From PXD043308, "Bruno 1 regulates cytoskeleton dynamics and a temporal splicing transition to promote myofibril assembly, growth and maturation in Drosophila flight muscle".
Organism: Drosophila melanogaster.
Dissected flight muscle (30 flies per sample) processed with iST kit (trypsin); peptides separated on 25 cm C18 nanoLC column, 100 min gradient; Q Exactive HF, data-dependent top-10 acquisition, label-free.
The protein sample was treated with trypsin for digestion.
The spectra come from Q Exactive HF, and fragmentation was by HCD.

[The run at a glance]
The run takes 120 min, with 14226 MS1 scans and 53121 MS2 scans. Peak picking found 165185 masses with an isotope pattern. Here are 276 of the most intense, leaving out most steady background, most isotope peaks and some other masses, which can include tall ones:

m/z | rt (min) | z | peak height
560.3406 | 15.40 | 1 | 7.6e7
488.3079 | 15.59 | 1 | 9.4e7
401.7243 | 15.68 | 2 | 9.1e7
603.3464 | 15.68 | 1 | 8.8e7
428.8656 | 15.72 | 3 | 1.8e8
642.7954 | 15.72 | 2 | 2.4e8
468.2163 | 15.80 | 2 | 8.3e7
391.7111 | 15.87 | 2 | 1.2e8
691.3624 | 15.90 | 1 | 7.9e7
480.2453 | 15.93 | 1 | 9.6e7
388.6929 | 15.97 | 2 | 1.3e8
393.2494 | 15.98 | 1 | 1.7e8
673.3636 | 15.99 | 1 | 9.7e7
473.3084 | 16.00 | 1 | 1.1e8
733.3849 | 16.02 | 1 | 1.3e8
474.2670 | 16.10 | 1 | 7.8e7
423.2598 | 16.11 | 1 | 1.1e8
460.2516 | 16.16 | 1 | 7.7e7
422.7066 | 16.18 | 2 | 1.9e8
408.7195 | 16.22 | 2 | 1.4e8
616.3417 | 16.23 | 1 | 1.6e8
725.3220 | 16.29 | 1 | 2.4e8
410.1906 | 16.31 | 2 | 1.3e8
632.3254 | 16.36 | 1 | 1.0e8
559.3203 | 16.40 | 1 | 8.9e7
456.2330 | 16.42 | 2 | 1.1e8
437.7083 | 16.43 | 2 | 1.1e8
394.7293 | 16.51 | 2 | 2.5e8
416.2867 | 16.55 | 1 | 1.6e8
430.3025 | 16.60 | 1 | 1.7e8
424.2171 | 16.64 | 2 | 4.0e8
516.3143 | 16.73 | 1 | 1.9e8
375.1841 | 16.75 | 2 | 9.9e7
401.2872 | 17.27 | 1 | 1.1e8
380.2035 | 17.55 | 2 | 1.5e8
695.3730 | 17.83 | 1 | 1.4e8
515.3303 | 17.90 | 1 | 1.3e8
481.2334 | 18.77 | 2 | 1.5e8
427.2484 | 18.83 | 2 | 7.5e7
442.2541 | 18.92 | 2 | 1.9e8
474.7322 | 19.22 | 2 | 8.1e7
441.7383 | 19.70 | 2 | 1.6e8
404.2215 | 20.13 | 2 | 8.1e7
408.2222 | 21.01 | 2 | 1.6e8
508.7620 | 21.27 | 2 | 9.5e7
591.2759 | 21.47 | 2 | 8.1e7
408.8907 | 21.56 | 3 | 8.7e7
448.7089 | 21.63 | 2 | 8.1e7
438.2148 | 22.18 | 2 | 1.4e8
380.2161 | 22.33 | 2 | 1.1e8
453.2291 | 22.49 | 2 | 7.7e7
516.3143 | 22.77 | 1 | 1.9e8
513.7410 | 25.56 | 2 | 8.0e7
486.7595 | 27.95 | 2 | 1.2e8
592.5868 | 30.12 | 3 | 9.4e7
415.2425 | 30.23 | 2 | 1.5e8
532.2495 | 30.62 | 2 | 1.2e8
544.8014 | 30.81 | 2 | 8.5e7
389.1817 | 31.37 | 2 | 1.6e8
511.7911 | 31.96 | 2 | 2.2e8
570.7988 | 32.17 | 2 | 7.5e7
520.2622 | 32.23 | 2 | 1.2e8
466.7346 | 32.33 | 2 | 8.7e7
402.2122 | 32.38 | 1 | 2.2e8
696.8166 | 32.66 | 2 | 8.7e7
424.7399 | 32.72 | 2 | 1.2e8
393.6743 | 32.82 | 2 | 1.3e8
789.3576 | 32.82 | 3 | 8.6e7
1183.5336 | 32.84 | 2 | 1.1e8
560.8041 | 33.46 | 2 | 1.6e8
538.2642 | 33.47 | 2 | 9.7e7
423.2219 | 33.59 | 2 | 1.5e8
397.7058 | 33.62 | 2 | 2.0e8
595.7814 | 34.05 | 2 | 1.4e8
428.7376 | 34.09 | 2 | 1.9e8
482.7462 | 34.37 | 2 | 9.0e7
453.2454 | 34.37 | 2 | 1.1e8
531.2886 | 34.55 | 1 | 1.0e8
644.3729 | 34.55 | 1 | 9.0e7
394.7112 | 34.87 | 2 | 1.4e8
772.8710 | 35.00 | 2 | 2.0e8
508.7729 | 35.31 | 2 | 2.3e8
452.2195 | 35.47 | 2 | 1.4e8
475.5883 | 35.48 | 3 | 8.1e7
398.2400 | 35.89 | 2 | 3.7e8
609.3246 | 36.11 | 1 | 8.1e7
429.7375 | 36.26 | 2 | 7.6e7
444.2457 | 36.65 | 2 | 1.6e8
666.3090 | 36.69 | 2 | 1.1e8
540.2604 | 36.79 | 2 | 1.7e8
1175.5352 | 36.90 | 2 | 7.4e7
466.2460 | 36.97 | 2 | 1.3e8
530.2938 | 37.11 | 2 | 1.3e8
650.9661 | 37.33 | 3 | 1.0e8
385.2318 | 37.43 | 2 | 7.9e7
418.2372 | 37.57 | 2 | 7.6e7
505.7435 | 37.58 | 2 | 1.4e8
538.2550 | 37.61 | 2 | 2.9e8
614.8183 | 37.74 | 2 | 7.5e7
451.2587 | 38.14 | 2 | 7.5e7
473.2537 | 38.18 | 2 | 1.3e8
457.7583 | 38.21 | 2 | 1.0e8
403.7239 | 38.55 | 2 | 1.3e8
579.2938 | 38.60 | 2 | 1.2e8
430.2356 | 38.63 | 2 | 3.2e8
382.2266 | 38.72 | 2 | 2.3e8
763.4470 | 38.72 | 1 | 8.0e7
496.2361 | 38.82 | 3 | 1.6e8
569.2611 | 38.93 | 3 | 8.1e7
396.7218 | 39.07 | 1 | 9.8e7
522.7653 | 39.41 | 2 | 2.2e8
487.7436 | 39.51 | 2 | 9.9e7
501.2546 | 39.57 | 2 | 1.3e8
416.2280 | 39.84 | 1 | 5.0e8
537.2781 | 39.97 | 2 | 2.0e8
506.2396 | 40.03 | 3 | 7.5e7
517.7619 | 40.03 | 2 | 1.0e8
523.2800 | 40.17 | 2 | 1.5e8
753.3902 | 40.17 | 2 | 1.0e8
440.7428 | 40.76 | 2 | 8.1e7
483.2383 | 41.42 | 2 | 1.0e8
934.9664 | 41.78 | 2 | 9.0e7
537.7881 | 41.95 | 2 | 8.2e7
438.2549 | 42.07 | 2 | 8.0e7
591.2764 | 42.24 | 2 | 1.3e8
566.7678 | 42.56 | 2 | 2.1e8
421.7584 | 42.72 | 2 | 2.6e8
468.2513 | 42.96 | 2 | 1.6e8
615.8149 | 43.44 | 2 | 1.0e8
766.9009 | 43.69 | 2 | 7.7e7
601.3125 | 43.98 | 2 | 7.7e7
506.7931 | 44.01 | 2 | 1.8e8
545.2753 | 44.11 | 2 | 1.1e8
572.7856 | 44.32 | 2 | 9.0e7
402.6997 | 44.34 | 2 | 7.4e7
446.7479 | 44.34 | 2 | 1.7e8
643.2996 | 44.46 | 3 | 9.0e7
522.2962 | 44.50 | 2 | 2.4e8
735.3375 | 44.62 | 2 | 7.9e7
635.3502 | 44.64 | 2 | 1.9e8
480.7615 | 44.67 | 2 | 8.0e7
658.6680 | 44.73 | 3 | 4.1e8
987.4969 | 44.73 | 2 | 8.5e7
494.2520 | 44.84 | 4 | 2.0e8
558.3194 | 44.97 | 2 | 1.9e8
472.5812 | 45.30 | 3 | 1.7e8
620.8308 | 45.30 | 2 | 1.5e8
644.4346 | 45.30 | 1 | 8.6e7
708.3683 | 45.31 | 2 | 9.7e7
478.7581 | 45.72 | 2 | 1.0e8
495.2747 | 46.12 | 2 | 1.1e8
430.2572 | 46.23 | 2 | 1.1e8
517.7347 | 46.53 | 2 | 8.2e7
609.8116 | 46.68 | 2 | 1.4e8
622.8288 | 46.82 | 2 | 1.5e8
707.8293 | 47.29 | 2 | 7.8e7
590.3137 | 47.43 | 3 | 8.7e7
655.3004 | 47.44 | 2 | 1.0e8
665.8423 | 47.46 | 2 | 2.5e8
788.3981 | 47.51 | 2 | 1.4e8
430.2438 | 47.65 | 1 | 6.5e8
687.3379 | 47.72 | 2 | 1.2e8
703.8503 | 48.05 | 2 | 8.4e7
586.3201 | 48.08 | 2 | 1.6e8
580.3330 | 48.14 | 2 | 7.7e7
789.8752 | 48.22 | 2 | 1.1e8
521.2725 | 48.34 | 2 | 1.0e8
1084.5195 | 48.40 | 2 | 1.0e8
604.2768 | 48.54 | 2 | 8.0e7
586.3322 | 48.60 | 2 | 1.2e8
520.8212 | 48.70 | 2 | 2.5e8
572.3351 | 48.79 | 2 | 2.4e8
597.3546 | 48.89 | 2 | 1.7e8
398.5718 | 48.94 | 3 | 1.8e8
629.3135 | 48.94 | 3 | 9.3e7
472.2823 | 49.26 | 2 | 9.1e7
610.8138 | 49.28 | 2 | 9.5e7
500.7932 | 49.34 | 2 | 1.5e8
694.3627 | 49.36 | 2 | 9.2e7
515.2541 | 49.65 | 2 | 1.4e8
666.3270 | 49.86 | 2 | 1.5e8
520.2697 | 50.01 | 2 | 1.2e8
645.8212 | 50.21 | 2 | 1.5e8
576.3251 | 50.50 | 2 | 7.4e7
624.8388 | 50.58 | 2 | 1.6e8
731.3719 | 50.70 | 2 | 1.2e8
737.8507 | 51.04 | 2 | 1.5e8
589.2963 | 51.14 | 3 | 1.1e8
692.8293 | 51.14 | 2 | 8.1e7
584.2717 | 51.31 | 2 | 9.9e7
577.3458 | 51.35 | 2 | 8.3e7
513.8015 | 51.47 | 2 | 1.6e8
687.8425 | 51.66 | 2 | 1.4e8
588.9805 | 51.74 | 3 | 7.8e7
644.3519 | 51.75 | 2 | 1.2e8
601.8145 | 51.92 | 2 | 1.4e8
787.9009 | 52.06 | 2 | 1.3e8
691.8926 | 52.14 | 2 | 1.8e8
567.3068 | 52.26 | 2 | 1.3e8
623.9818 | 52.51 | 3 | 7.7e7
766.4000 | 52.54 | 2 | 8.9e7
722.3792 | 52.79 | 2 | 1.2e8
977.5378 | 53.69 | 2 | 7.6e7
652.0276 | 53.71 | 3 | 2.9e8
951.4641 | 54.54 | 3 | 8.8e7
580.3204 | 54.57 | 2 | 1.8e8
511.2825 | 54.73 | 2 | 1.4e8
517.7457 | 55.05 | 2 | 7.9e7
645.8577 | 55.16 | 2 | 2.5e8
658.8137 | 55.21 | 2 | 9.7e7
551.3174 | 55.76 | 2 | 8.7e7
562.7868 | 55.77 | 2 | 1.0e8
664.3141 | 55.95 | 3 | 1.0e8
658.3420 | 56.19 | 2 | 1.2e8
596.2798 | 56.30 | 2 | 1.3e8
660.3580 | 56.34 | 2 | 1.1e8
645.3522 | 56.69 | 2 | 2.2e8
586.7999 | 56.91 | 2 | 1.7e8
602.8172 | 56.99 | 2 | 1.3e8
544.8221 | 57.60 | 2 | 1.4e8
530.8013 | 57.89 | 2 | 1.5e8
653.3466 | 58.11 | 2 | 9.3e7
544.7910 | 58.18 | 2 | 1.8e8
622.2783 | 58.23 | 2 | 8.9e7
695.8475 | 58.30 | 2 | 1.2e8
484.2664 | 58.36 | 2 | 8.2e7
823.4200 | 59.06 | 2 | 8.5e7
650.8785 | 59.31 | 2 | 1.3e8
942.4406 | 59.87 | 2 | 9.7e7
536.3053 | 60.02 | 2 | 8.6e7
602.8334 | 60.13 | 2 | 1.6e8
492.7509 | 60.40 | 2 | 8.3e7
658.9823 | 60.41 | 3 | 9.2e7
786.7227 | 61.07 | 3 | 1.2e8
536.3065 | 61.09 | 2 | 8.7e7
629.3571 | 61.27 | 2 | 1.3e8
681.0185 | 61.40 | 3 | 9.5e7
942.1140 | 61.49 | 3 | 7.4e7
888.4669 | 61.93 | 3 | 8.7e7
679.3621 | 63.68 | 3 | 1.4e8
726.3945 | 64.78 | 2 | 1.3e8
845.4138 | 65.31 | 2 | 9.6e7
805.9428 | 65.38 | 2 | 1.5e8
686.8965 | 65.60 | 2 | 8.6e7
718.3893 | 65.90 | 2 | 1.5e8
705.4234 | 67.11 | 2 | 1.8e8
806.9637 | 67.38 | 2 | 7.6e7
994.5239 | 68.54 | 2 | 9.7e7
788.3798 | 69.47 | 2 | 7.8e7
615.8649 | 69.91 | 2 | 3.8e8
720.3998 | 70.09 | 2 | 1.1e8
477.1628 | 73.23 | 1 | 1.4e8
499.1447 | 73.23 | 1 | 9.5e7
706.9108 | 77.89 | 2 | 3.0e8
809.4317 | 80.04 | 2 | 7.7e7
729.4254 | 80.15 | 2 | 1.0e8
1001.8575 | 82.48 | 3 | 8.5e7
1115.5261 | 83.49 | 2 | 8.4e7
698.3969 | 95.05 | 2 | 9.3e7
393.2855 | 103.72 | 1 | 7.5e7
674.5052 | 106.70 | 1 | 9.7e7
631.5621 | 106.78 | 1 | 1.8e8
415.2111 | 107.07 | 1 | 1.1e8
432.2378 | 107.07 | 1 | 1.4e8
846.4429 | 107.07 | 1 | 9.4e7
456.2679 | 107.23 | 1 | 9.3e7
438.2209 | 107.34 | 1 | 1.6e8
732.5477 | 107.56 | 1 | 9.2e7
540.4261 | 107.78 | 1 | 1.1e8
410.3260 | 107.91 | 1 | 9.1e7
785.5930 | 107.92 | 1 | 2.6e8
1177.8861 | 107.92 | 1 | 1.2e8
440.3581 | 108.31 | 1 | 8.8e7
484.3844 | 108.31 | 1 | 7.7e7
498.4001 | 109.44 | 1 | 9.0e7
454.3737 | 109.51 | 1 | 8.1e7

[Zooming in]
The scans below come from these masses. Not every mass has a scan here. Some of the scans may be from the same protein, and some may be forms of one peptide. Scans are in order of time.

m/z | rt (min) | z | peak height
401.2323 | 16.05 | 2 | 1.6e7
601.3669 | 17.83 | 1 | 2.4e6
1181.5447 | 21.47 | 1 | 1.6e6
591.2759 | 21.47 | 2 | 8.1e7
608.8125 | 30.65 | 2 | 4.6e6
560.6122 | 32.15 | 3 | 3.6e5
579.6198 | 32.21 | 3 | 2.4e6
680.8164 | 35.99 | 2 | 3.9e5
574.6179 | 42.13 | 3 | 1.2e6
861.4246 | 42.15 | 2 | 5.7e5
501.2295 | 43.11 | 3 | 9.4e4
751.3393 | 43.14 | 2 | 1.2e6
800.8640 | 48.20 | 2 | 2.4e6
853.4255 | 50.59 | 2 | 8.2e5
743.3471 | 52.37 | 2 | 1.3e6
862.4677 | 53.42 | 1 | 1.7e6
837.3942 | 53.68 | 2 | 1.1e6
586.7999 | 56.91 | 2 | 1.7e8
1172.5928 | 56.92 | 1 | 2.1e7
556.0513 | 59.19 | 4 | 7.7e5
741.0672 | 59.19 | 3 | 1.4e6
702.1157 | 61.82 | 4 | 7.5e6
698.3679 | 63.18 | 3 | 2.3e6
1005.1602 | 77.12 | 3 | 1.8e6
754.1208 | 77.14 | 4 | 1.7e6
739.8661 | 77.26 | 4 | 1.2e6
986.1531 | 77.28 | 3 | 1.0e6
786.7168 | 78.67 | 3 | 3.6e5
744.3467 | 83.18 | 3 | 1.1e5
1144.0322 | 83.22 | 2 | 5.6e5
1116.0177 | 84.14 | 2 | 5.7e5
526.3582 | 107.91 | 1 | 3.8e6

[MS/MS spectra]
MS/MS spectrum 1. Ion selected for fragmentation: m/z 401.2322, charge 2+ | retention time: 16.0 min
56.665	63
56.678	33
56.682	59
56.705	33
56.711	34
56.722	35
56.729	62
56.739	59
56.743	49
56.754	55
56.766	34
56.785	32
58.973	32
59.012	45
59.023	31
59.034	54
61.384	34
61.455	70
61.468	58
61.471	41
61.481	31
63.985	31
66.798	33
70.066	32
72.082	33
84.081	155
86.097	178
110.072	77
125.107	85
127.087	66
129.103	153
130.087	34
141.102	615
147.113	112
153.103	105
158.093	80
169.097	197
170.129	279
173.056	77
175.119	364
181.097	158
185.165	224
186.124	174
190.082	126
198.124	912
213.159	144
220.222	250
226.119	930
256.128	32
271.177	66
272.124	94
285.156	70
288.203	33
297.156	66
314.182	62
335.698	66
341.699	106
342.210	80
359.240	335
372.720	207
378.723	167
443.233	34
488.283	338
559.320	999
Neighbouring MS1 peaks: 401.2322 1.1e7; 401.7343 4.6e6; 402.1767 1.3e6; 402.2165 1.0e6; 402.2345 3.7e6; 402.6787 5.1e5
Fragment annotation: imm L/I (86.097), y1-NH3 (158.093), y1 (175.119), b2-NH3 (226.119), y2-NH3 (271.177), int AEA (272.124), y2 (288.203), b3-NH3 (297.156), b3 (314.182), y3-NH3 (342.210), y3 (359.240), y6++ (372.720), y4 (488.283), y5 (559.320)
Candidate: GK[+57.0215]AEALR (0.60) or [+57.0215]-GKAEALR (0.15)
Protein: Myosin heavy chain, muscle (Mhc, P05661), if the peptide is right

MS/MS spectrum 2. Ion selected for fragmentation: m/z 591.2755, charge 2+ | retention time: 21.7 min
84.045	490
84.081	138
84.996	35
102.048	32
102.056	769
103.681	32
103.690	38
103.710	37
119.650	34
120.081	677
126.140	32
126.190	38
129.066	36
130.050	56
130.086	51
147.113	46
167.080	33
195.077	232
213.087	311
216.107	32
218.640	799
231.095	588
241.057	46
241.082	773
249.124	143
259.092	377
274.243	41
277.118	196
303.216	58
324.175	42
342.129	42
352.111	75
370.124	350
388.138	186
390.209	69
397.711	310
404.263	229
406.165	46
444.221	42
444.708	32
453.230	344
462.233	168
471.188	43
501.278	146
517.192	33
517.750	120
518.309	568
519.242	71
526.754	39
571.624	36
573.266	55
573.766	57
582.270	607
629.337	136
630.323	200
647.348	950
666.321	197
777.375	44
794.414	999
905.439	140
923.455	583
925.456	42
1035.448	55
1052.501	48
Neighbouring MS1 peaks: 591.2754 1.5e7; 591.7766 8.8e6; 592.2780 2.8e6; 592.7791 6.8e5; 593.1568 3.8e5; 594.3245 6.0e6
Fragment annotation: imm E-H2O (84.045), imm K-NH3 (84.081), a1 (102.056), imm F (120.081), y1-NH3 (130.086), y1 (147.113), a2 (231.095), b2-H2O (241.082), int EF-CO (249.124), b2 (259.092), int EF (277.118), y2 (303.216), y5++ (324.175), b3-H2O (370.124), b3 (388.138), y6++ (397.711), y3 (404.263), y7-H2O++ (453.230), y7++ (462.233), y4-NH3 (501.278), b4-H2O (517.192), y8-H2O++ (517.750), y4 (518.309), y8++ (526.754), parent-H2O++ (582.270), y5-H2O (629.337), y5-NH3 (630.323), y5 (647.348), y6-NH3 (777.375), y6 (794.414), y7-H2O (905.439), y7 (923.455), b8 (1035.448), y8 (1052.501)
Candidate: EEEFENTRK (0.99)
Protein: Myosin heavy chain, muscle (Mhc, P05661)

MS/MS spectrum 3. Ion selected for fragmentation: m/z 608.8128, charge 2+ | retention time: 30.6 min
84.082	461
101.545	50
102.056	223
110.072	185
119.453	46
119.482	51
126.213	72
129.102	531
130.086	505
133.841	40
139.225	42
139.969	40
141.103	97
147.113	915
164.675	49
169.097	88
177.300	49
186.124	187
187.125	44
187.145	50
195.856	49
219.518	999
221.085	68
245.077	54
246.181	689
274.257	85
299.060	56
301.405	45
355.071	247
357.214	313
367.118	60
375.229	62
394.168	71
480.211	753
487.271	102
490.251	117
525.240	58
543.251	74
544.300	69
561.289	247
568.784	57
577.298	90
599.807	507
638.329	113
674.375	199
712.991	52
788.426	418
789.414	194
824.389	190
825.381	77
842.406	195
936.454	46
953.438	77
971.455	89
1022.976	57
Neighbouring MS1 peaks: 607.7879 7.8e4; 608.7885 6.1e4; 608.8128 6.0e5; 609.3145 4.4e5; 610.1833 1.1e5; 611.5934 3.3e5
Fragment annotation: -
Candidate: no reliable match

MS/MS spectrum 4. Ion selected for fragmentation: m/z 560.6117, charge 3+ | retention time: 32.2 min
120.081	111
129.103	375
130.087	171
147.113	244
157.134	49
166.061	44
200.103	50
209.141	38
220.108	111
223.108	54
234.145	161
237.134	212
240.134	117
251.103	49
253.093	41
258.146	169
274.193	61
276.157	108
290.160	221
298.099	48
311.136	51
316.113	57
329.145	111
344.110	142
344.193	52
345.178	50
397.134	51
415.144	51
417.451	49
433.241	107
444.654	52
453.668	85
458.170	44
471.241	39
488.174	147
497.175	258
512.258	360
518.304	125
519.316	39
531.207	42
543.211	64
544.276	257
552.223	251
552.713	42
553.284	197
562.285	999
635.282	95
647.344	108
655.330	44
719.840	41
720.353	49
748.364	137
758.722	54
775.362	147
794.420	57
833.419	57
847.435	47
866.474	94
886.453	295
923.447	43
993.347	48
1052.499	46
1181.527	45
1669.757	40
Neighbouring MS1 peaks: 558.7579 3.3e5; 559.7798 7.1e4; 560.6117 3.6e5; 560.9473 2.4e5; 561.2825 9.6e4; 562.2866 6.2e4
Compared with scan 2, the neutral mass is about 498.28 Da heavier. The peaks in common include scan 2's y1, y4, y5, y6, y7 and y8.
Fragment annotation: imm F (120.081), y1-H2O (129.103), y1-NH3 (130.087), y1 (147.113), y4 (518.304), y5 (647.344), y10++ (655.330), y11++ (719.840), y12-NH3++ (775.362), y6 (794.420), y7 (923.447), y8 (1052.499), y9 (1181.527)
Candidate: IQEKEEEFENTRK (0.99)
Protein: Myosin heavy chain, muscle (Mhc, P05661)

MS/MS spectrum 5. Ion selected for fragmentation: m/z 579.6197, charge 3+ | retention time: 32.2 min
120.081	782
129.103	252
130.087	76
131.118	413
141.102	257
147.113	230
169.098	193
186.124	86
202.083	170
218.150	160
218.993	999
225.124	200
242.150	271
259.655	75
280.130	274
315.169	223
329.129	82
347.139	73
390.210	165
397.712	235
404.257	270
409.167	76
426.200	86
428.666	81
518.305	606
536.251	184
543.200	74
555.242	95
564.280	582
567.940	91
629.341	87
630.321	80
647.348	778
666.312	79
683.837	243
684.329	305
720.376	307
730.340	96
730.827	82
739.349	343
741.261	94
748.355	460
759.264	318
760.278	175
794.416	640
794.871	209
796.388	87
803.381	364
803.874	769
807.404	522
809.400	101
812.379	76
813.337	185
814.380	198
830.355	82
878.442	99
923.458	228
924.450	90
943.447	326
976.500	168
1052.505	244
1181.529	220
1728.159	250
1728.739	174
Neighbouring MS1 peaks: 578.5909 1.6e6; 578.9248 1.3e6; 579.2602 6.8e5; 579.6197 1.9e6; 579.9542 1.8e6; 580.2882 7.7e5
Against scan 4, the neutral mass is about 57.02 Da heavier. The peaks in common include that scan's y1, y4, y5, y6, y7, y8 and y9. Moved by the same mass, divided by the ion's charge: scan 4's y10++ to 683.837, y11++ to 748.355.
Fragment annotation: imm F (120.081), y1-H2O (129.103), y1-NH3 (130.087), y1 (147.113), b2-NH3 (225.124), b2 (242.150), y4++ (259.655), y5-H2O++ (315.169), y6++ (397.712), y3 (404.257), y4 (518.305), y5-H2O (629.341), y5-NH3 (630.321), y5 (647.348), y10++ (683.837), y11-H2O++ (739.349), y11++ (748.355), y6 (794.416), b6-H2O (796.388), y12-H2O++ (803.381), y12-NH3++ (803.874), y12++ (812.379), y7 (923.458), b7 (943.447), y8 (1052.505), y9 (1181.529)
Candidate: IQEK[+57.0215]EEEFENTRK (0.85)
Protein: Myosin heavy chain, muscle (Mhc, P05661)

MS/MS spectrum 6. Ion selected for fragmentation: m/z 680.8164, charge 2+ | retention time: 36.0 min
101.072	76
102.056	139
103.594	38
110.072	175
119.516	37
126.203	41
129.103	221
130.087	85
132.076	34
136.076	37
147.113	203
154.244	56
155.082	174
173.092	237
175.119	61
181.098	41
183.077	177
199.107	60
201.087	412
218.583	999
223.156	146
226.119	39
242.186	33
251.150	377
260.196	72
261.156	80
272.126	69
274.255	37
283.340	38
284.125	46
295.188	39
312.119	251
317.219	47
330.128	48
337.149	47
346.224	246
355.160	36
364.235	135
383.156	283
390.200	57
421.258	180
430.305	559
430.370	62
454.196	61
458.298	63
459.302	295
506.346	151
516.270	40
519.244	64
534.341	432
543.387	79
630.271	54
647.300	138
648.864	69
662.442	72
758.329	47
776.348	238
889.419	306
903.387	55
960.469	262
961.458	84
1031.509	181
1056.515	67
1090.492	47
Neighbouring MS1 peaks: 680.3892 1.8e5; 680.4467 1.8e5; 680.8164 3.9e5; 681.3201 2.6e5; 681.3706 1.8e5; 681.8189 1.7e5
Fragment annotation: imm Q (101.072), a1 (102.056), y1-H2O (129.103), y1-NH3 (130.087), y1 (147.113), a2 (173.092), b2-H2O (183.077), b2 (201.087), y2 (261.156), int AEA (272.126), b3-H2O (312.119), b3 (330.128), b4-H2O (383.156), y3 (390.200), b5-H2O (454.196), y4 (519.244), y5-NH3 (630.271), y5 (647.300), y6-H2O (758.329), y6 (776.348), y7 (889.419), y8 (960.469), y9 (1031.509)
Candidate: EAEAALEQEENK (0.99)
Protein: Myosin heavy chain, muscle (Mhc, P05661)

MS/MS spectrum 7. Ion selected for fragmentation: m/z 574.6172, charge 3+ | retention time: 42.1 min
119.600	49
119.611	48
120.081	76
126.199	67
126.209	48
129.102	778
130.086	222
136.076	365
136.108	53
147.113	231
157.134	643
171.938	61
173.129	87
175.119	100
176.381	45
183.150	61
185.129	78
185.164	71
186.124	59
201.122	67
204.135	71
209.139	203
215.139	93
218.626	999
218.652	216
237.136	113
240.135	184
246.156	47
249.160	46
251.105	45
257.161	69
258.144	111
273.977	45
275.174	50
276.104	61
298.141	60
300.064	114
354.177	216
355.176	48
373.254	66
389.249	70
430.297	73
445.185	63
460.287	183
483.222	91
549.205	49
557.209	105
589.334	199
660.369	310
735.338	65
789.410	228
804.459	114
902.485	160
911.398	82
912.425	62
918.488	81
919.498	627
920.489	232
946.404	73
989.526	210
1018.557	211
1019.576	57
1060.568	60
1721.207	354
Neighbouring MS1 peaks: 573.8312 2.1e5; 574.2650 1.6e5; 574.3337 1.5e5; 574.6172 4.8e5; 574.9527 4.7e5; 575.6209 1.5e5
Fragment annotation: y1-H2O (129.102), y1-NH3 (130.086), y1 (147.113), a2 (157.134), b2 (185.129), y2-H2O (186.124), y2 (204.135), y3 (389.249), y4 (460.287), y5 (589.334), y6 (660.369), y7 (789.410), y8 (902.485), y9 (989.526), y10 (1060.568)
Candidate: ALDSM[+15.9949]QASLEAEAK[+57.0215]GK (0.90)
Protein: Myosin heavy chain, muscle (Mhc, P05661)

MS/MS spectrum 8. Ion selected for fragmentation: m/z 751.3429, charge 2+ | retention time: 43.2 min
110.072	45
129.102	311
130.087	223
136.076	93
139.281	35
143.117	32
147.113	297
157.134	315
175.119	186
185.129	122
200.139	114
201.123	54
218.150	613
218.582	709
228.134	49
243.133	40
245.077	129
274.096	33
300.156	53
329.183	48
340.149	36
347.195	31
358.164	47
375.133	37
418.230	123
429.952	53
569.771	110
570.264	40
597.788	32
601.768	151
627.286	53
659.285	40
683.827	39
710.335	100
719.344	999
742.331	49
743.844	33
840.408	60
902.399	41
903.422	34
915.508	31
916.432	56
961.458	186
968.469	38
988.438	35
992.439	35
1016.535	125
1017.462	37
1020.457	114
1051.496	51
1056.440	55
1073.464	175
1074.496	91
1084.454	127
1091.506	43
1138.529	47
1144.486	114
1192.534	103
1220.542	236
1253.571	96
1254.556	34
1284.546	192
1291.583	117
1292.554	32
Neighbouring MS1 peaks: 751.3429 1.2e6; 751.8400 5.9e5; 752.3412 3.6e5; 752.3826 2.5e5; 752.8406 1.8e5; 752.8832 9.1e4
Against scan 7, the neutral mass is about 220.16 Da lighter. Recurring here: that scan's b2 and y1. Shifted by that mass: that scan's y10 to 840.408 (y8 here).
Fragment annotation: y1-H2O (129.102), y1-NH3 (130.087), y1 (147.113), a2 (157.134), b2 (185.129), y2-H2O (200.139), y2-NH3 (201.123), y2 (218.150), b3 (300.156), y3-H2O (329.183), y3 (347.195), y4 (418.230), y11-CH4SO++ (569.771), y11++ (601.768), y12-CH4SO++ (627.286), y12++ (659.285), parent-CH4SO++ (719.344), y8 (840.408), y9 (968.469), b10-CH4SO (1020.457), b10 (1084.454), b11-CH4SO (1091.506), y11-CH4SO (1138.529), b12-CH4SO (1220.542), y12-CH4SO (1253.571), b12 (1284.546), b13-CH4SO (1291.583)
Candidate: ALDSM[+15.9949]QASLEAEAK plus a sodium ion in place of a proton (+21.982 Da), site not determined (0.90)
Protein: Myosin heavy chain, muscle (Mhc, P05661)

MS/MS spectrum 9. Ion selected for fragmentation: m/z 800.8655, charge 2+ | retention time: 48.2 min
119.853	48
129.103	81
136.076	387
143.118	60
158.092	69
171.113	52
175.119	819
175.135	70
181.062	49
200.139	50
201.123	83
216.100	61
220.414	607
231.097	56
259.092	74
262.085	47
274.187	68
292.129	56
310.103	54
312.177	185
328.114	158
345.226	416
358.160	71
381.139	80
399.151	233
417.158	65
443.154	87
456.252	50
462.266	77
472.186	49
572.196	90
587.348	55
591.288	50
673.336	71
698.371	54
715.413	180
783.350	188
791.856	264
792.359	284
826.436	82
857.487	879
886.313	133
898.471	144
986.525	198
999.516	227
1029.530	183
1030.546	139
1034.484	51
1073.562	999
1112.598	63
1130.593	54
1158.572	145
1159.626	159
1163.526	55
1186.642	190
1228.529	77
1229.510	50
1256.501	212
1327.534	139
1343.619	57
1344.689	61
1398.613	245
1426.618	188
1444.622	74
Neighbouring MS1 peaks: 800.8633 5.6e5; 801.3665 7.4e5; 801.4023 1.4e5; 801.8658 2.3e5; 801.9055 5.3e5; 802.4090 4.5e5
Fragment annotation: imm Y (136.076), y1-NH3 (158.092), y1 (175.119), y2 (274.187), b3 (292.129), y3 (345.226), b4 (443.154), y4-H2O (456.252), b5 (572.196), y5 (587.348), y6 (715.413), parent-H2O++ (791.856), parent-NH3++ (792.359), y7-H2O (826.436), b8 (886.313), y9 (1029.530), y10 (1158.572), b11 (1256.501), b12 (1327.534), a13 (1398.613), b13 (1426.618)
Candidate: GAYEEGQEQLEAVR plus a sodium ion in place of a proton (+21.982 Da), site not determined (0.90)
Protein: Myosin heavy chain, muscle (Mhc, P05661)

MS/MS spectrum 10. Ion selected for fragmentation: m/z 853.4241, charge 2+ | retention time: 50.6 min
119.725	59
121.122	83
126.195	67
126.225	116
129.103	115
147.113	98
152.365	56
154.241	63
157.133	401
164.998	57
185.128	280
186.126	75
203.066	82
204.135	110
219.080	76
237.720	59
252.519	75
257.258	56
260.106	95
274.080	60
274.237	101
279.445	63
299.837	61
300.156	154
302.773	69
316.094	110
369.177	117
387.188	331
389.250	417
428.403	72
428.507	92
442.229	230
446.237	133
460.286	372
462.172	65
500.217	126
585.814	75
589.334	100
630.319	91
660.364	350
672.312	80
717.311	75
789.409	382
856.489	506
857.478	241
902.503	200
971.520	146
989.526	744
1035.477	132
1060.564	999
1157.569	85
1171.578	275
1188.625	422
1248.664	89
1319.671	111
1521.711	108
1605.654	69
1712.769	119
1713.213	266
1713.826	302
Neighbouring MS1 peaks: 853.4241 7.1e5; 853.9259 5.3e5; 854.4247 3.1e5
Against scan 7, the neutral mass is about 16.00 Da lighter. Shared peaks include that scan's y3, y4, y5, y6, y7, y8, y9 and y10.
Fragment annotation: y1-H2O (129.103), y1 (147.113), a2 (157.133), b2 (185.128), int DS (203.066), y2 (204.135), int SM (219.080), int MQ (260.106), b3 (300.156), b4-H2O (369.177), b4 (387.188), y3 (389.250), y4 (460.286), b5-H2O (500.217), y11-H2O++ (585.814), y5 (589.334), y6 (660.364), y7 (789.409), y8 (902.503), y9-H2O (971.520), y9 (989.526), y10 (1060.564), y11-NH3 (1171.578), y11 (1188.625), y12 (1319.671), y14 (1521.711)
Candidate: ALDSMQASLEAEAK[+57.0215]GK (0.90)
Protein: Myosin heavy chain, muscle (Mhc, P05661)

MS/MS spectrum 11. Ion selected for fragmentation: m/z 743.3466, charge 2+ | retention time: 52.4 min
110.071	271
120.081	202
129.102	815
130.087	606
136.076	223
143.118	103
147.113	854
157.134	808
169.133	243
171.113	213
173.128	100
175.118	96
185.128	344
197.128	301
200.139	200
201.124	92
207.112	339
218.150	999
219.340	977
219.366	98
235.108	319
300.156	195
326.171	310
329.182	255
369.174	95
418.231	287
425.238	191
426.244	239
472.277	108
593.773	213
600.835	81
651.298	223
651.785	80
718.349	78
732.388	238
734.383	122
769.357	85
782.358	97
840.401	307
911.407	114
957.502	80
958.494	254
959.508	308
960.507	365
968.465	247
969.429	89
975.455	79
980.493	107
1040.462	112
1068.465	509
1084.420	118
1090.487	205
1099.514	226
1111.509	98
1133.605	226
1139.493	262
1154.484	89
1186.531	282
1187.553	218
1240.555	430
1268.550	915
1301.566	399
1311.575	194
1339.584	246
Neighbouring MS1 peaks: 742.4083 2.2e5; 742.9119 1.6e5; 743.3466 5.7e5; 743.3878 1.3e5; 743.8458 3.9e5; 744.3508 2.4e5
Compared with scan 8, this peptide measures about 15.99 Da lighter. Shared peaks include scan 8's b2, b3, y1, y2, y4, y8 and y9. Shifted by that mass, divided by the ion's charge: that scan's b10 to 1068.465, b12 to 1268.550, y11++ to 593.773.
Fragment annotation: y1-H2O (129.102), y1-NH3 (130.087), y1 (147.113), a2 (157.134), b2 (185.128), y2-H2O (200.139), y2-NH3 (201.124), y2 (218.150), b3 (300.156), y3-H2O (329.182), b4-H2O (369.174), y4 (418.231), y11++ (593.773), y8 (840.401), y9 (968.465), b10 (1068.465), y10 (1099.514), a11 (1111.509), b11 (1139.493), y11 (1186.531), a12 (1240.555), b12 (1268.550), y12 (1301.566), b13 (1339.584)
Candidate: ALDSMQASLEAEAK + a sodium ion in place of a proton (+21.982 Da) (site open) (0.90)
Protein: Myosin heavy chain, muscle (Mhc, P05661)

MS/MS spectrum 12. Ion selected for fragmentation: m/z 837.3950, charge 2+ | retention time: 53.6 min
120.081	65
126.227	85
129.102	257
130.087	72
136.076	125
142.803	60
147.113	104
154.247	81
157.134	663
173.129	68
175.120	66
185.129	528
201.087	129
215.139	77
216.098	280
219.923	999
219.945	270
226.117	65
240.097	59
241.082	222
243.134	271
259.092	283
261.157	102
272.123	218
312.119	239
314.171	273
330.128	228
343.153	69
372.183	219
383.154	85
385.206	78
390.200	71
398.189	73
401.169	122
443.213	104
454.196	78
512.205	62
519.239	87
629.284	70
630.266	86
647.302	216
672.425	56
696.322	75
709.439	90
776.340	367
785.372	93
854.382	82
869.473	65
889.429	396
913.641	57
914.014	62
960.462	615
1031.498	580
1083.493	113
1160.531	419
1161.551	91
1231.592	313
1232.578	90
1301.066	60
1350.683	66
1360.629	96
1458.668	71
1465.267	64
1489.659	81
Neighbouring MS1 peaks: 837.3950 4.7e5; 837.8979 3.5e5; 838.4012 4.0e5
Relative to scan 6, this peptide measures about 313.16 Da heavier. Recurring here: that scan's y2, y3, y4, y5, y6, y7, y8 and y9.
Fragment annotation: y1-H2O (129.102), y1-NH3 (130.087), y1 (147.113), a2 (157.134), b2 (185.129), int EA (201.087), int LE-CO (215.139), int EE-H2O (241.082), int LE (243.134), int EE (259.092), y2 (261.157), int AEA (272.123), int EEA-H2O (312.119), b3 (314.171), int EEA (330.128), y3-H2O (372.183), int EAAL (385.206), y3 (390.200), int EAEA (401.169), b4 (443.213), y4 (519.239), y5-H2O (629.284), y5-NH3 (630.266), y5 (647.302), b7-H2O (696.322), y6 (776.340), b8 (785.372), y7 (889.429), y8 (960.462), y9 (1031.498), y10 (1160.531), y11 (1231.592), y12 (1360.629), y13 (1489.659)
Candidate: ALEEAEAALEQEENK (0.99)
Protein: Myosin heavy chain, muscle (Mhc, P05661)

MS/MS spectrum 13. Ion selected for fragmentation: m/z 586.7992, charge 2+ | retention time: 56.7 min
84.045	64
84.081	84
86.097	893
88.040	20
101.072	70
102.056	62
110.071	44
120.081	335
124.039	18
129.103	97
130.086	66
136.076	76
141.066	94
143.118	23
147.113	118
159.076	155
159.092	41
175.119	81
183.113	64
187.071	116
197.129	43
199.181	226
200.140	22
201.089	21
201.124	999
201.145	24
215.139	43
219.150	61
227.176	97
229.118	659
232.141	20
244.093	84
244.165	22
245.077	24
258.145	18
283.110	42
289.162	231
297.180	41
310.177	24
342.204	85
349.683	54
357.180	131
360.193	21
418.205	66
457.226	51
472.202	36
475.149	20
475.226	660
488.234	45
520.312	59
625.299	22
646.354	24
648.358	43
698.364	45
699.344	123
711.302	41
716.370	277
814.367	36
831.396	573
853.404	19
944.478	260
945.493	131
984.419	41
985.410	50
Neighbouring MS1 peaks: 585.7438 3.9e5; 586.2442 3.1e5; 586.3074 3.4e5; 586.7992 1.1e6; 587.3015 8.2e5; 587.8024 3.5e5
Fragment annotation: imm E-H2O (84.045), imm L/I (86.097), a1 (88.040), imm Q (101.072), imm E (102.056), int GE-CO (159.076), y1 (175.119), int GE (187.071), int LL-CO (199.181), a2 (201.124), int LL (227.176), b2 (229.118), y2 (232.141), int DQ (244.093), y3 (289.162), b3 (342.204), y7-H2O++ (349.683), int LDQ (357.180), y4 (418.205), b4 (457.226), y5 (475.226), y7-NH3 (699.344), y7 (716.370), y8-NH3 (814.367), y8 (831.396), y9 (944.478)
Candidate: DLLDQIGEGGR (0.99)
Protein: Myosin heavy chain, muscle (Mhc, P05661)

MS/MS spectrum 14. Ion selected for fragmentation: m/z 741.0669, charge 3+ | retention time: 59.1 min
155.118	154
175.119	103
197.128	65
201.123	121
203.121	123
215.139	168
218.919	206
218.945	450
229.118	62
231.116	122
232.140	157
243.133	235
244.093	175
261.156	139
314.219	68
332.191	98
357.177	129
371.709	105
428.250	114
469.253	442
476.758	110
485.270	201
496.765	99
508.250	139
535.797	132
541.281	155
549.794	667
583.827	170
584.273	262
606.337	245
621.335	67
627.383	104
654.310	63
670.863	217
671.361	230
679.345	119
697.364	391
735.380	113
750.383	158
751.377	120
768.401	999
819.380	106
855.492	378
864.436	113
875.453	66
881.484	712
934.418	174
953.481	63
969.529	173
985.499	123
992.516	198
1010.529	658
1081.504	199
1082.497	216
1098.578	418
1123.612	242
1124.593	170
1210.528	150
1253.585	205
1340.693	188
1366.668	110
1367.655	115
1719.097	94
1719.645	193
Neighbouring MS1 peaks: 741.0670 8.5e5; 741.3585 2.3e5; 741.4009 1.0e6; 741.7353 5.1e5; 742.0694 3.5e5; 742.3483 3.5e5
Fragment annotation: int DI-CO (201.123), int LE-CO (215.139), int DI (229.118), int LE (243.133), int NE (244.093), y2 (261.156), b2 (314.219), y3 (332.191), int INE (357.177), b6++ (371.709), b7++ (428.250), y4 (469.253), b8-NH3++ (476.758), b8++ (485.270), y9-H2O++ (496.765), b9-NH3++ (541.281), b9++ (549.794), y5 (584.273), b10++ (606.337), b5 (627.383), b11++ (670.863), b11++ 13C (671.361), y6 (697.364), y7-H2O (750.383), y7-NH3 (751.377), y7 (768.401), b7 (855.492), y8 (881.484), b8 (969.529), y9-H2O (992.516), y9 (1010.529), b9 (1098.578), y10 (1123.612), b11 (1340.693)
Candidate: KK[+57.0215]LEADINELEIALDHANK (0.25) or K[+57.0215]KLEADINELEIALDHANK (0.25) or [+57.0215]-KKLEADINELEIALDHANK (0.20)
Protein: Myosin heavy chain, muscle (Mhc, P05661), if the peptide is right

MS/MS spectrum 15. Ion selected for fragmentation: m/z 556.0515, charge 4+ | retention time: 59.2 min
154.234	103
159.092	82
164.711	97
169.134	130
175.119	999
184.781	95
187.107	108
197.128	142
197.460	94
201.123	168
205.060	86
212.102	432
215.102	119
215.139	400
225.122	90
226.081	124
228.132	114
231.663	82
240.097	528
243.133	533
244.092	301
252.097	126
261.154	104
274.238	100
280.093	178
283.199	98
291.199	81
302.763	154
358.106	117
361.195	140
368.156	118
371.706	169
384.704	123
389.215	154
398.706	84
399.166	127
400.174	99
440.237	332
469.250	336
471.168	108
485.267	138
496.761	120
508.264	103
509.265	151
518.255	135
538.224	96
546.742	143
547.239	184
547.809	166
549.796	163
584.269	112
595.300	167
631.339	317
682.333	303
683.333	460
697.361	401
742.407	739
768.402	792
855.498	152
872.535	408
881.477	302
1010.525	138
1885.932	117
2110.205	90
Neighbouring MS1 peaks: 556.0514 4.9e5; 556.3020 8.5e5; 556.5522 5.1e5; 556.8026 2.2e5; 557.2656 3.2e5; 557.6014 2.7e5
Fragment annotation: y2 (261.154), b6++ (371.706), y7++ (384.704), y4 (469.250), b8++ (485.267), y9-H2O++ (496.761), b9++ (549.796), y5 (584.269), y6 (697.361), b6 (742.407), y7 (768.402), b7 (855.498), y8 (881.477), y9 (1010.525)
Candidate: KK[+57.0215]LEADINELEIALDHANK (0.40) or K[+57.0215]KLEADINELEIALDHANK (0.30)
Protein: Myosin heavy chain, muscle (Mhc, P05661), if the peptide is right

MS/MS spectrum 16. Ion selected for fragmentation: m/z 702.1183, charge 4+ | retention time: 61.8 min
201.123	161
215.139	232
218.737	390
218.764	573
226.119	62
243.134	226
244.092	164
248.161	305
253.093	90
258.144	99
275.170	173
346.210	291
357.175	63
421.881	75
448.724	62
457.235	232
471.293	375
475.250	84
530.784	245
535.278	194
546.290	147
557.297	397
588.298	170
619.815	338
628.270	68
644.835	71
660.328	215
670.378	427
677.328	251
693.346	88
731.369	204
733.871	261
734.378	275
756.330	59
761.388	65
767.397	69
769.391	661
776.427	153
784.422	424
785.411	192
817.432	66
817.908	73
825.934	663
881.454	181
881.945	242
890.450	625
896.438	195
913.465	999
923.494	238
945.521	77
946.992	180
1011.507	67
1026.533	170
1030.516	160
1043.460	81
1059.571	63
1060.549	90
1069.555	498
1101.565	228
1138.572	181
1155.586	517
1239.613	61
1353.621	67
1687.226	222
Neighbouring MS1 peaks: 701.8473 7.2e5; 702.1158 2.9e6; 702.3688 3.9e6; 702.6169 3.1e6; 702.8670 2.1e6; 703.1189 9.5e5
Fragment annotation: int LE-CO (215.139), int LE (243.134), int NE (244.092), int DH (253.093), y2-NH3 (258.144), y2 (275.170), y3 (346.210), int INE (357.175), b8-NH3++ (448.724), b8++ (457.235), y4 (475.250), y5 (546.290), b5 (557.297), y11++ (619.815), y6 (660.328), b6 (670.378), y12++ (677.328), y7 (731.369), y13++ (733.871), y13++ 13C (734.378), b7-NH3 (767.397), y14++ (769.391), b7 (784.422), y15-NH3++ (817.432), y15++ (825.934), y16-H2O++ (881.454), y16-NH3++ (881.945), y16++ (890.450), b8-NH3 (896.438), b8 (913.465), y17++ (946.992), y18++ (1011.507), b9 (1026.533), y9 (1030.516), y10 (1101.565), b10-NH3 (1138.572), b10 (1155.586)
Candidate: KLEADINELEIALDHANK[+57.0215]ANAEAQK (0.70)
Protein: Myosin heavy chain, muscle (Mhc, P05661), if the peptide is right

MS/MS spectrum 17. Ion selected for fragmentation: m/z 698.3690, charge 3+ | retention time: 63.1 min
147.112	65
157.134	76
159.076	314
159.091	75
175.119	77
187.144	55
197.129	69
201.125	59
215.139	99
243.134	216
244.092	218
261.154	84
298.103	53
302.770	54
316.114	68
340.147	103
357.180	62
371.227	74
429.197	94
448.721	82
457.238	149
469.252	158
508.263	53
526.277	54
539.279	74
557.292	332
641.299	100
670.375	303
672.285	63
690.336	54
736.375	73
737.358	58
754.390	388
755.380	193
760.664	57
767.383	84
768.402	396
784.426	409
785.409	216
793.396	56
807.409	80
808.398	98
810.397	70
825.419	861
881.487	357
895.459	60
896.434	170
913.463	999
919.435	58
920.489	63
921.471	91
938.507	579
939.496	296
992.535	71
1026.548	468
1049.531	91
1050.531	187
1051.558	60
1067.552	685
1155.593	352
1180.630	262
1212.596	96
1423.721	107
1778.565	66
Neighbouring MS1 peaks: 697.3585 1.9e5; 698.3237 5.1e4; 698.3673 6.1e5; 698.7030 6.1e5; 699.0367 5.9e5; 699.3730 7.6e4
Fragment annotation: y1 (147.112), int LE-CO (215.139), int LE (243.134), int NE (244.092), y2 (261.154), int EAD-H2O (298.103), int EAD (316.114), int INE (357.180), b3 (371.227), int LEAD (429.197), b8-NH3++ (448.721), b8++ (457.238), y4-H2O (508.263), y4 (526.277), b5-H2O (539.279), b5 (557.292), y5 (641.299), b6 (670.375), y6-H2O (736.375), y6-NH3 (737.358), y6 (754.390), b7-NH3 (767.383), b7 (784.426), y7-H2O (807.409), y7-NH3 (808.398), y7 (825.419), b8-H2O (895.459), b8-NH3 (896.434), b8 (913.463), y8-H2O (920.489), y8-NH3 (921.471), y8 (938.507), b9 (1026.548), y9-H2O (1049.531), y9-NH3 (1050.531), y9 (1067.552), b10 (1155.593), y10 (1180.630), y12 (1423.721)
Candidate: KLEADINELEIALDH[+57.0215]ANK (0.60) or KLEADINELEIALD[+57.0215]HANK (0.10)
Protein: Myosin heavy chain, muscle (Mhc, P05661), if the peptide is right

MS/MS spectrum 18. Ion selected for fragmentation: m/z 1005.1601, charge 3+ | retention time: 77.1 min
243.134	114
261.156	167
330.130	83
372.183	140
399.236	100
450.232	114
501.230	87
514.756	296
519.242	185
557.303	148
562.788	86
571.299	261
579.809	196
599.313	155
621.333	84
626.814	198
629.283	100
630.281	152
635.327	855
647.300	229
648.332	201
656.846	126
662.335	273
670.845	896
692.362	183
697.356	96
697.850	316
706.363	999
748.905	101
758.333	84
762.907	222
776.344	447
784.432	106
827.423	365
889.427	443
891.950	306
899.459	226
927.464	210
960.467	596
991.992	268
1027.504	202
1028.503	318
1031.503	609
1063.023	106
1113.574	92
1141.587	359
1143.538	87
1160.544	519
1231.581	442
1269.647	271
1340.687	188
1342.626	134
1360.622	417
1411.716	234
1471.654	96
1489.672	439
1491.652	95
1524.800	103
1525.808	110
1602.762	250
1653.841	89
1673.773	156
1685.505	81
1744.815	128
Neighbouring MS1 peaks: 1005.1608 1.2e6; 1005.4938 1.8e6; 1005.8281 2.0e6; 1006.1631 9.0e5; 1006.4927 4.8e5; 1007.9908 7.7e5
Against scan 12, this peptide measures about 1339.68 Da heavier. The peaks in common include that scan's y6, y7, y8, y9, y10, y11, y12 and y13. Moved by the same mass: scan 12's b2 to 1524.800 (b13 here), b3 to 1653.841 (b14 here).
Fragment annotation: int LE (243.134), y2 (261.156), int EAE (330.130), y3-H2O (372.183), b3 (399.236), b7++ (450.232), y4-H2O (501.230), b8++ (514.756), y4 (519.242), b9-NH3++ (562.788), b9++ (571.299), b5 (599.313), b10-NH3++ (626.814), y5-H2O (629.283), y5-NH3 (630.281), b10++ (635.327), y5 (647.300), b11-NH3++ (662.335), b11++ (670.845), b12-H2O++ (697.356), b12-NH3++ (697.850), b12++ (706.363), y6-H2O (758.333), b13++ (762.907), y6 (776.344), b6 (784.432), b14++ (827.423), y7 (889.427), b15++ (891.950), b7 (899.459), b16++ (927.464), y8 (960.467), b17++ (991.992), b18++ (1027.504), b8 (1028.503), y9 (1031.503), b19++ (1063.023), b9 (1141.587), y10 (1160.544), y11 (1231.581), b10 (1269.647), b11 (1340.687), y12-H2O (1342.626), y12 (1360.622), b12 (1411.716), y13-H2O (1471.654), y13 (1489.672), b13 (1524.800), b13 13C (1525.808), y14 (1602.762), b14 (1653.841), y15 (1673.773), y16 (1744.815)
Candidate: RLEAEK[+57.0215]DELQAALEEAEAALEQEENK (0.90)
Protein: Myosin heavy chain, muscle (Mhc, P05661)

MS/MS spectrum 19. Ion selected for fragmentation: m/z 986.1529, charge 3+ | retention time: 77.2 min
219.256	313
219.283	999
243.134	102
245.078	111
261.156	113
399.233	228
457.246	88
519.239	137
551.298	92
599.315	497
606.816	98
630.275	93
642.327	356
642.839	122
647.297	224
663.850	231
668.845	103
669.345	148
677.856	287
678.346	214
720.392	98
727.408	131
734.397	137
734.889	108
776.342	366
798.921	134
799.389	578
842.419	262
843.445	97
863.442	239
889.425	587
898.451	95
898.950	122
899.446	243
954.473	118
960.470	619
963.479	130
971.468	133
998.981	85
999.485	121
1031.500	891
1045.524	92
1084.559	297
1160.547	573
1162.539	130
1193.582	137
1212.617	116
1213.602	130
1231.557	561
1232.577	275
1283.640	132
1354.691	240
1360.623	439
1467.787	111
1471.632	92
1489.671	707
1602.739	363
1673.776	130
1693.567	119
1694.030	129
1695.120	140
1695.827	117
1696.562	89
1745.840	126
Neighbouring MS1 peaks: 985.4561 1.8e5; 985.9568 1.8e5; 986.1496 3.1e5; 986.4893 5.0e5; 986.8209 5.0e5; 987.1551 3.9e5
Against scan 18, this peptide measures about 57.02 Da lighter. The peaks in common include scan 18's y8, y9, y10, y11, y12, y13, y14 and y15. Shifted by that mass, divided by the ion's charge: that scan's b6 to 727.408, b8 to 971.468, b9 to 1084.559, b10 to 1212.617, b10++ to 606.816.
Fragment annotation: int LE (243.134), int DE (245.078), y2 (261.156), b3 (399.233), y4 (519.239), b5 (599.315), b10++ (606.816), y5-NH3 (630.275), b11++ (642.327), y5 (647.297), b12-H2O++ (668.845), b12-NH3++ (669.345), b12++ (677.856), b6 (727.408), b13++ (734.397), y6 (776.342), b14++ (798.921), b15++ (863.442), y7 (889.425), b16++ (898.950), b16++ 13C (899.446), b17-H2O++ (954.473), y8 (960.470), b17++ (963.479), b8 (971.468), b18++ (998.981), b18++ 13C (999.485), y9 (1031.500), b9 (1084.559), y10 (1160.547), b10 (1212.617), y11 (1231.557), b11 (1283.640), b12 (1354.691), y12 (1360.623), b13 (1467.787), y13-H2O (1471.632), y13 (1489.671), y14 (1602.739), y15 (1673.776)
Candidate: RLEAEKDELQAALEEAEAALEQEENK (0.99)
Protein: Myosin heavy chain, muscle (Mhc, P05661)

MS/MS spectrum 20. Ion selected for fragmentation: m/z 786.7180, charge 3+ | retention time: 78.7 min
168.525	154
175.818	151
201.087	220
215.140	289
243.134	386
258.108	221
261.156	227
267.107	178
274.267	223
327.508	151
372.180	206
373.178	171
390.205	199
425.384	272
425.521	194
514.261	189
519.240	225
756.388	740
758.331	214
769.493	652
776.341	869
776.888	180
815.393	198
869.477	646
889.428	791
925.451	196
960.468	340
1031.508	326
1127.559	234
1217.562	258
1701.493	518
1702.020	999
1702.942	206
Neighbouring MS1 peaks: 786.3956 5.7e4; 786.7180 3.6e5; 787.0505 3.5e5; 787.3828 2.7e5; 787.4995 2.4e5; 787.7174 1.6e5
Relative to scan 19, this peptide measures about 598.30 Da lighter. Recurring here: that scan's y2, y4, y6, y7, y8 and y9. Shifted by that mass: scan 19's b12 to 756.388 (b7 here), b13 to 869.477 (b8 here).
Fragment annotation: int EA (201.087), int EL-CO (215.140), int EL (243.134), int EQ (258.108), y2 (261.156), y3-H2O (372.180), b3 (373.178), y3 (390.205), y4 (519.240), b7 (756.388), y6-H2O (758.331), y6 (776.341), b8 (869.477), y7 (889.428), y8 (960.468), y9 (1031.508), b10 (1127.559)
Candidate: KDELQAALEEAEAALEQEENK (0.99)
Protein: Myosin heavy chain, muscle (Mhc, P05661)

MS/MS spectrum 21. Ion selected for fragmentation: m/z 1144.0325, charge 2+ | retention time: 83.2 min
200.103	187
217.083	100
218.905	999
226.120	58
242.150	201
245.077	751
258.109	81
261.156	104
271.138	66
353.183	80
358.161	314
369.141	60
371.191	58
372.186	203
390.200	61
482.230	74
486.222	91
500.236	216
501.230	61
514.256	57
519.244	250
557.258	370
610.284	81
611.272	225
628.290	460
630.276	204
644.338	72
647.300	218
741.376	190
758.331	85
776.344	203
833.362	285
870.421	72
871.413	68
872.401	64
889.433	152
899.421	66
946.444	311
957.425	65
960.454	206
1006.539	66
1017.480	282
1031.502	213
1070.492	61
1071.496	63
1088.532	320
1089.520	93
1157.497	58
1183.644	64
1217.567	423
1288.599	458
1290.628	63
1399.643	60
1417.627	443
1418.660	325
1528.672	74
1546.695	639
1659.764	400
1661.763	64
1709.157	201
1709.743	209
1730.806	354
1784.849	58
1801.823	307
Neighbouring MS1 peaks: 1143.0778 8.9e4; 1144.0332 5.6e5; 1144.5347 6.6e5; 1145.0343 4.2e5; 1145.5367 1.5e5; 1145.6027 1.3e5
Compared with scan 20, this peptide measures about 71.08 Da lighter. Shared peaks include scan 20's y2, y3, y4, y6, y7, y8 and y9.
Fragment annotation: int QA (200.103), a2 (217.083), int LQ (242.150), b2 (245.077), int AE[+57.0215] (258.109), y2 (261.156), int QAA (271.138), int ELQ-H2O (353.183), b3 (358.161), int ELQ (371.191), y3-H2O (372.186), y3 (390.200), b4 (486.222), int LEQE (500.236), y4-H2O (501.230), y4 (519.244), b5 (557.258), b6-H2O (610.284), b6-NH3 (611.272), b6 (628.290), y5-NH3 (630.276), y5 (647.300), b7 (741.376), y6-H2O (758.331), y6 (776.344), b8 (870.421), y7-H2O (871.413), y7-NH3 (872.401), y7 (889.433), y8 (960.454), y9 (1031.502), b10 (1070.492), b10 13C (1071.496), y10 (1217.567), y11 (1288.599), y12-H2O (1399.643), y12 (1417.627), y13-H2O (1528.672), y13 (1546.695), y14 (1659.764), y15 (1730.806), y16-NH3 (1784.849), y16 (1801.823)
Candidate: DELQAALEEAE[+57.0215]AALEQEENK (0.60) or DELQAALEEAEAALE[+57.0215]QEENK (0.05)
Protein: Myosin heavy chain, muscle (Mhc, P05661), if the peptide is right

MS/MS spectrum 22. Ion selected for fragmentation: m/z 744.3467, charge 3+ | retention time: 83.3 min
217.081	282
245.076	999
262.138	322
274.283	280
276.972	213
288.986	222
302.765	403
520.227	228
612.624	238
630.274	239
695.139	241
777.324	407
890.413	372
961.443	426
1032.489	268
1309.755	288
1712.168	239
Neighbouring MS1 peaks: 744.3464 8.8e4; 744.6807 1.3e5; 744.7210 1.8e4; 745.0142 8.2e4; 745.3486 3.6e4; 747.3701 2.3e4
Fragment annotation: a2 (217.081), b2 (245.076), y2 (262.138), y4 (520.227), y5-H2O (630.274), y6 (777.324), y7 (890.413), y8 (961.443), y9 (1032.489)
Candidate: DELQAALEEAEAALEQEEN[+0.9840]K (0.85)
Protein: Myosin heavy chain, muscle (Mhc, P05661)

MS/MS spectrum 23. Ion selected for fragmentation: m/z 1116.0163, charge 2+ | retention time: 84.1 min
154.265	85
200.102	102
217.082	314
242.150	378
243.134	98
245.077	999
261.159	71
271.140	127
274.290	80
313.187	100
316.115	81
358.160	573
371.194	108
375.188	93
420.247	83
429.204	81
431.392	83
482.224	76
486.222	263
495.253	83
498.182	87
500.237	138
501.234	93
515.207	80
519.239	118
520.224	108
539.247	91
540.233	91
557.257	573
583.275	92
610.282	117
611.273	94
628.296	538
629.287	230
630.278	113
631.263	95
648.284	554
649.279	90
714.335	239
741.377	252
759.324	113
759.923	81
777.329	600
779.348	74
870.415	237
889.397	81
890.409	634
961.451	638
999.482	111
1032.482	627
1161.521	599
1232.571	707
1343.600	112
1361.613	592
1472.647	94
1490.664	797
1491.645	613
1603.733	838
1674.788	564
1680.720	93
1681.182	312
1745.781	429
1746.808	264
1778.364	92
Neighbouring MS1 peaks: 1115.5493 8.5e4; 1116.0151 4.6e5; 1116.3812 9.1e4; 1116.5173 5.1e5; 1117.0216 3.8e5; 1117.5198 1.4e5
Same neutral mass as scan 22, in a different charge state. A modification may sit on another residue here, which would move the fragments between the two sites. Recurring here: that scan's b2, y6, y7, y8 and y9.
Fragment annotation: int QA (200.102), a2 (217.082), int LQ (242.150), int EL (243.134), b2 (245.077), y2 (261.159), int QAA (271.140), int LQA (313.187), b3 (358.160), int ELQ (371.194), b4 (486.222), y4-H2O (501.234), y4 (519.239), b5-H2O (539.247), b5-NH3 (540.233), b5 (557.257), b6-H2O (610.282), b6-NH3 (611.273), b6 (628.296), y5-H2O (630.278), y5-NH3 (631.263), y5 (648.284), b7 (741.377), y6-H2O (759.324), y6 (777.329), b8 (870.415), y7 (890.409), y8 (961.451), b9 (999.482), y9 (1032.482), y10 (1161.521), y11 (1232.571), y12-H2O (1343.600), y12 (1361.613), y13-H2O (1472.647), y13 (1490.664), y14 (1603.733), y15 (1674.788), y16 (1745.781)
Candidate: DELQAALEEAEAALEQ[+0.9840]EENK (0.55) or DELQAALEEAEAALEQEEN[+0.9840]K (0.40)
Protein: Myosin heavy chain, muscle (Mhc, P05661)

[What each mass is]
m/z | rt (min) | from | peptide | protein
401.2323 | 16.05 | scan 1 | GK[+57.0215]AEALR (uncertain) | Mhc, if the peptide is right
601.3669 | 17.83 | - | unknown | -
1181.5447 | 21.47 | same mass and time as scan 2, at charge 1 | EEEFENTRK | Mhc
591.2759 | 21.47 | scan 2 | EEEFENTRK | Mhc
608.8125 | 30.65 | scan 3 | unknown | -
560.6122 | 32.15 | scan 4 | IQEKEEEFENTRK | Mhc
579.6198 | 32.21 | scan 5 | IQEK[+57.0215]EEEFENTRK | Mhc
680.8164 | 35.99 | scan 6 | EAEAALEQEENK | Mhc
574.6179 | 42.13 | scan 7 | ALDSM[+15.9949]QASLEAEAK[+57.0215]GK | Mhc
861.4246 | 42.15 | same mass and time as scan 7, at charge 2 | ALDSM[+15.9949]QASLEAEAK[+57.0215]GK | Mhc
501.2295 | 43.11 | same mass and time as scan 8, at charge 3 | ALDSM[+15.9949]QASLEAEAK with a sodium ion in place of a proton (+21.982 Da); the site is not settled | Mhc
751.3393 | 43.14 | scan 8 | ALDSM[+15.9949]QASLEAEAK with a sodium ion in place of a proton (+21.982 Da); the site is not settled | Mhc
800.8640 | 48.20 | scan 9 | GAYEEGQEQLEAVR + a sodium ion in place of a proton (+21.982 Da) (site open) | Mhc
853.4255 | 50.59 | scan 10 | ALDSMQASLEAEAK[+57.0215]GK | Mhc
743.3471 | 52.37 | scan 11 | ALDSMQASLEAEAK and a sodium ion in place of a proton (+21.982 Da), position not fixed by the fragments | Mhc
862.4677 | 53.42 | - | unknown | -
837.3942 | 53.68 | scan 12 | ALEEAEAALEQEENK | Mhc
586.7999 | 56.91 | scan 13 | DLLDQIGEGGR | Mhc
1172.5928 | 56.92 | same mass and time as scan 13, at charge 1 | DLLDQIGEGGR | Mhc
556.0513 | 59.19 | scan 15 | KK[+57.0215]LEADINELEIALDHANK (only a guess) | Mhc, if the peptide is right
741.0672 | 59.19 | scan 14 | KK[+57.0215]LEADINELEIALDHANK (only a guess) | Mhc, if the peptide is right
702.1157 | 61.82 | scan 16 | KLEADINELEIALDHANK[+57.0215]ANAEAQK (uncertain) | Mhc, if the peptide is right
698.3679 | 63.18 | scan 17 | KLEADINELEIALDH[+57.0215]ANK (uncertain) | Mhc, if the peptide is right
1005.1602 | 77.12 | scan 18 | RLEAEK[+57.0215]DELQAALEEAEAALEQEENK | Mhc
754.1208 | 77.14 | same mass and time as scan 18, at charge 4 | RLEAEK[+57.0215]DELQAALEEAEAALEQEENK | Mhc
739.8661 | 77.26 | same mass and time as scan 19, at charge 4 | RLEAEKDELQAALEEAEAALEQEENK | Mhc
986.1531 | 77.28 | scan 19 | RLEAEKDELQAALEEAEAALEQEENK | Mhc
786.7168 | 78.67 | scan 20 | KDELQAALEEAEAALEQEENK | Mhc
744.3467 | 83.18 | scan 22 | DELQAALEEAEAALEQEEN[+0.9840]K | Mhc
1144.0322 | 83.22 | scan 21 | DELQAALEEAE[+57.0215]AALEQEENK (uncertain) | Mhc, if the peptide is right
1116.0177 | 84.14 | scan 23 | DELQAALEEAEAALEQ[+0.9840]EENK (site uncertain) | Mhc
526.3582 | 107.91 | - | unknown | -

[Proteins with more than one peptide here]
- Scans 2, 4, 5, 6, 7, 8, 9, 10, 11, 12, 13, 18, 19, 20, 22 and 23: 11 peptides of Myosin heavy chain, muscle (Mhc, P05661). These scans cover residues 1485-1498, 1510-1520, 1531-1556, 1575-1587 and 1592-1607 of its 1962 residues. Scans 1, 14, 15, 16, 17 and 21 may belong here too.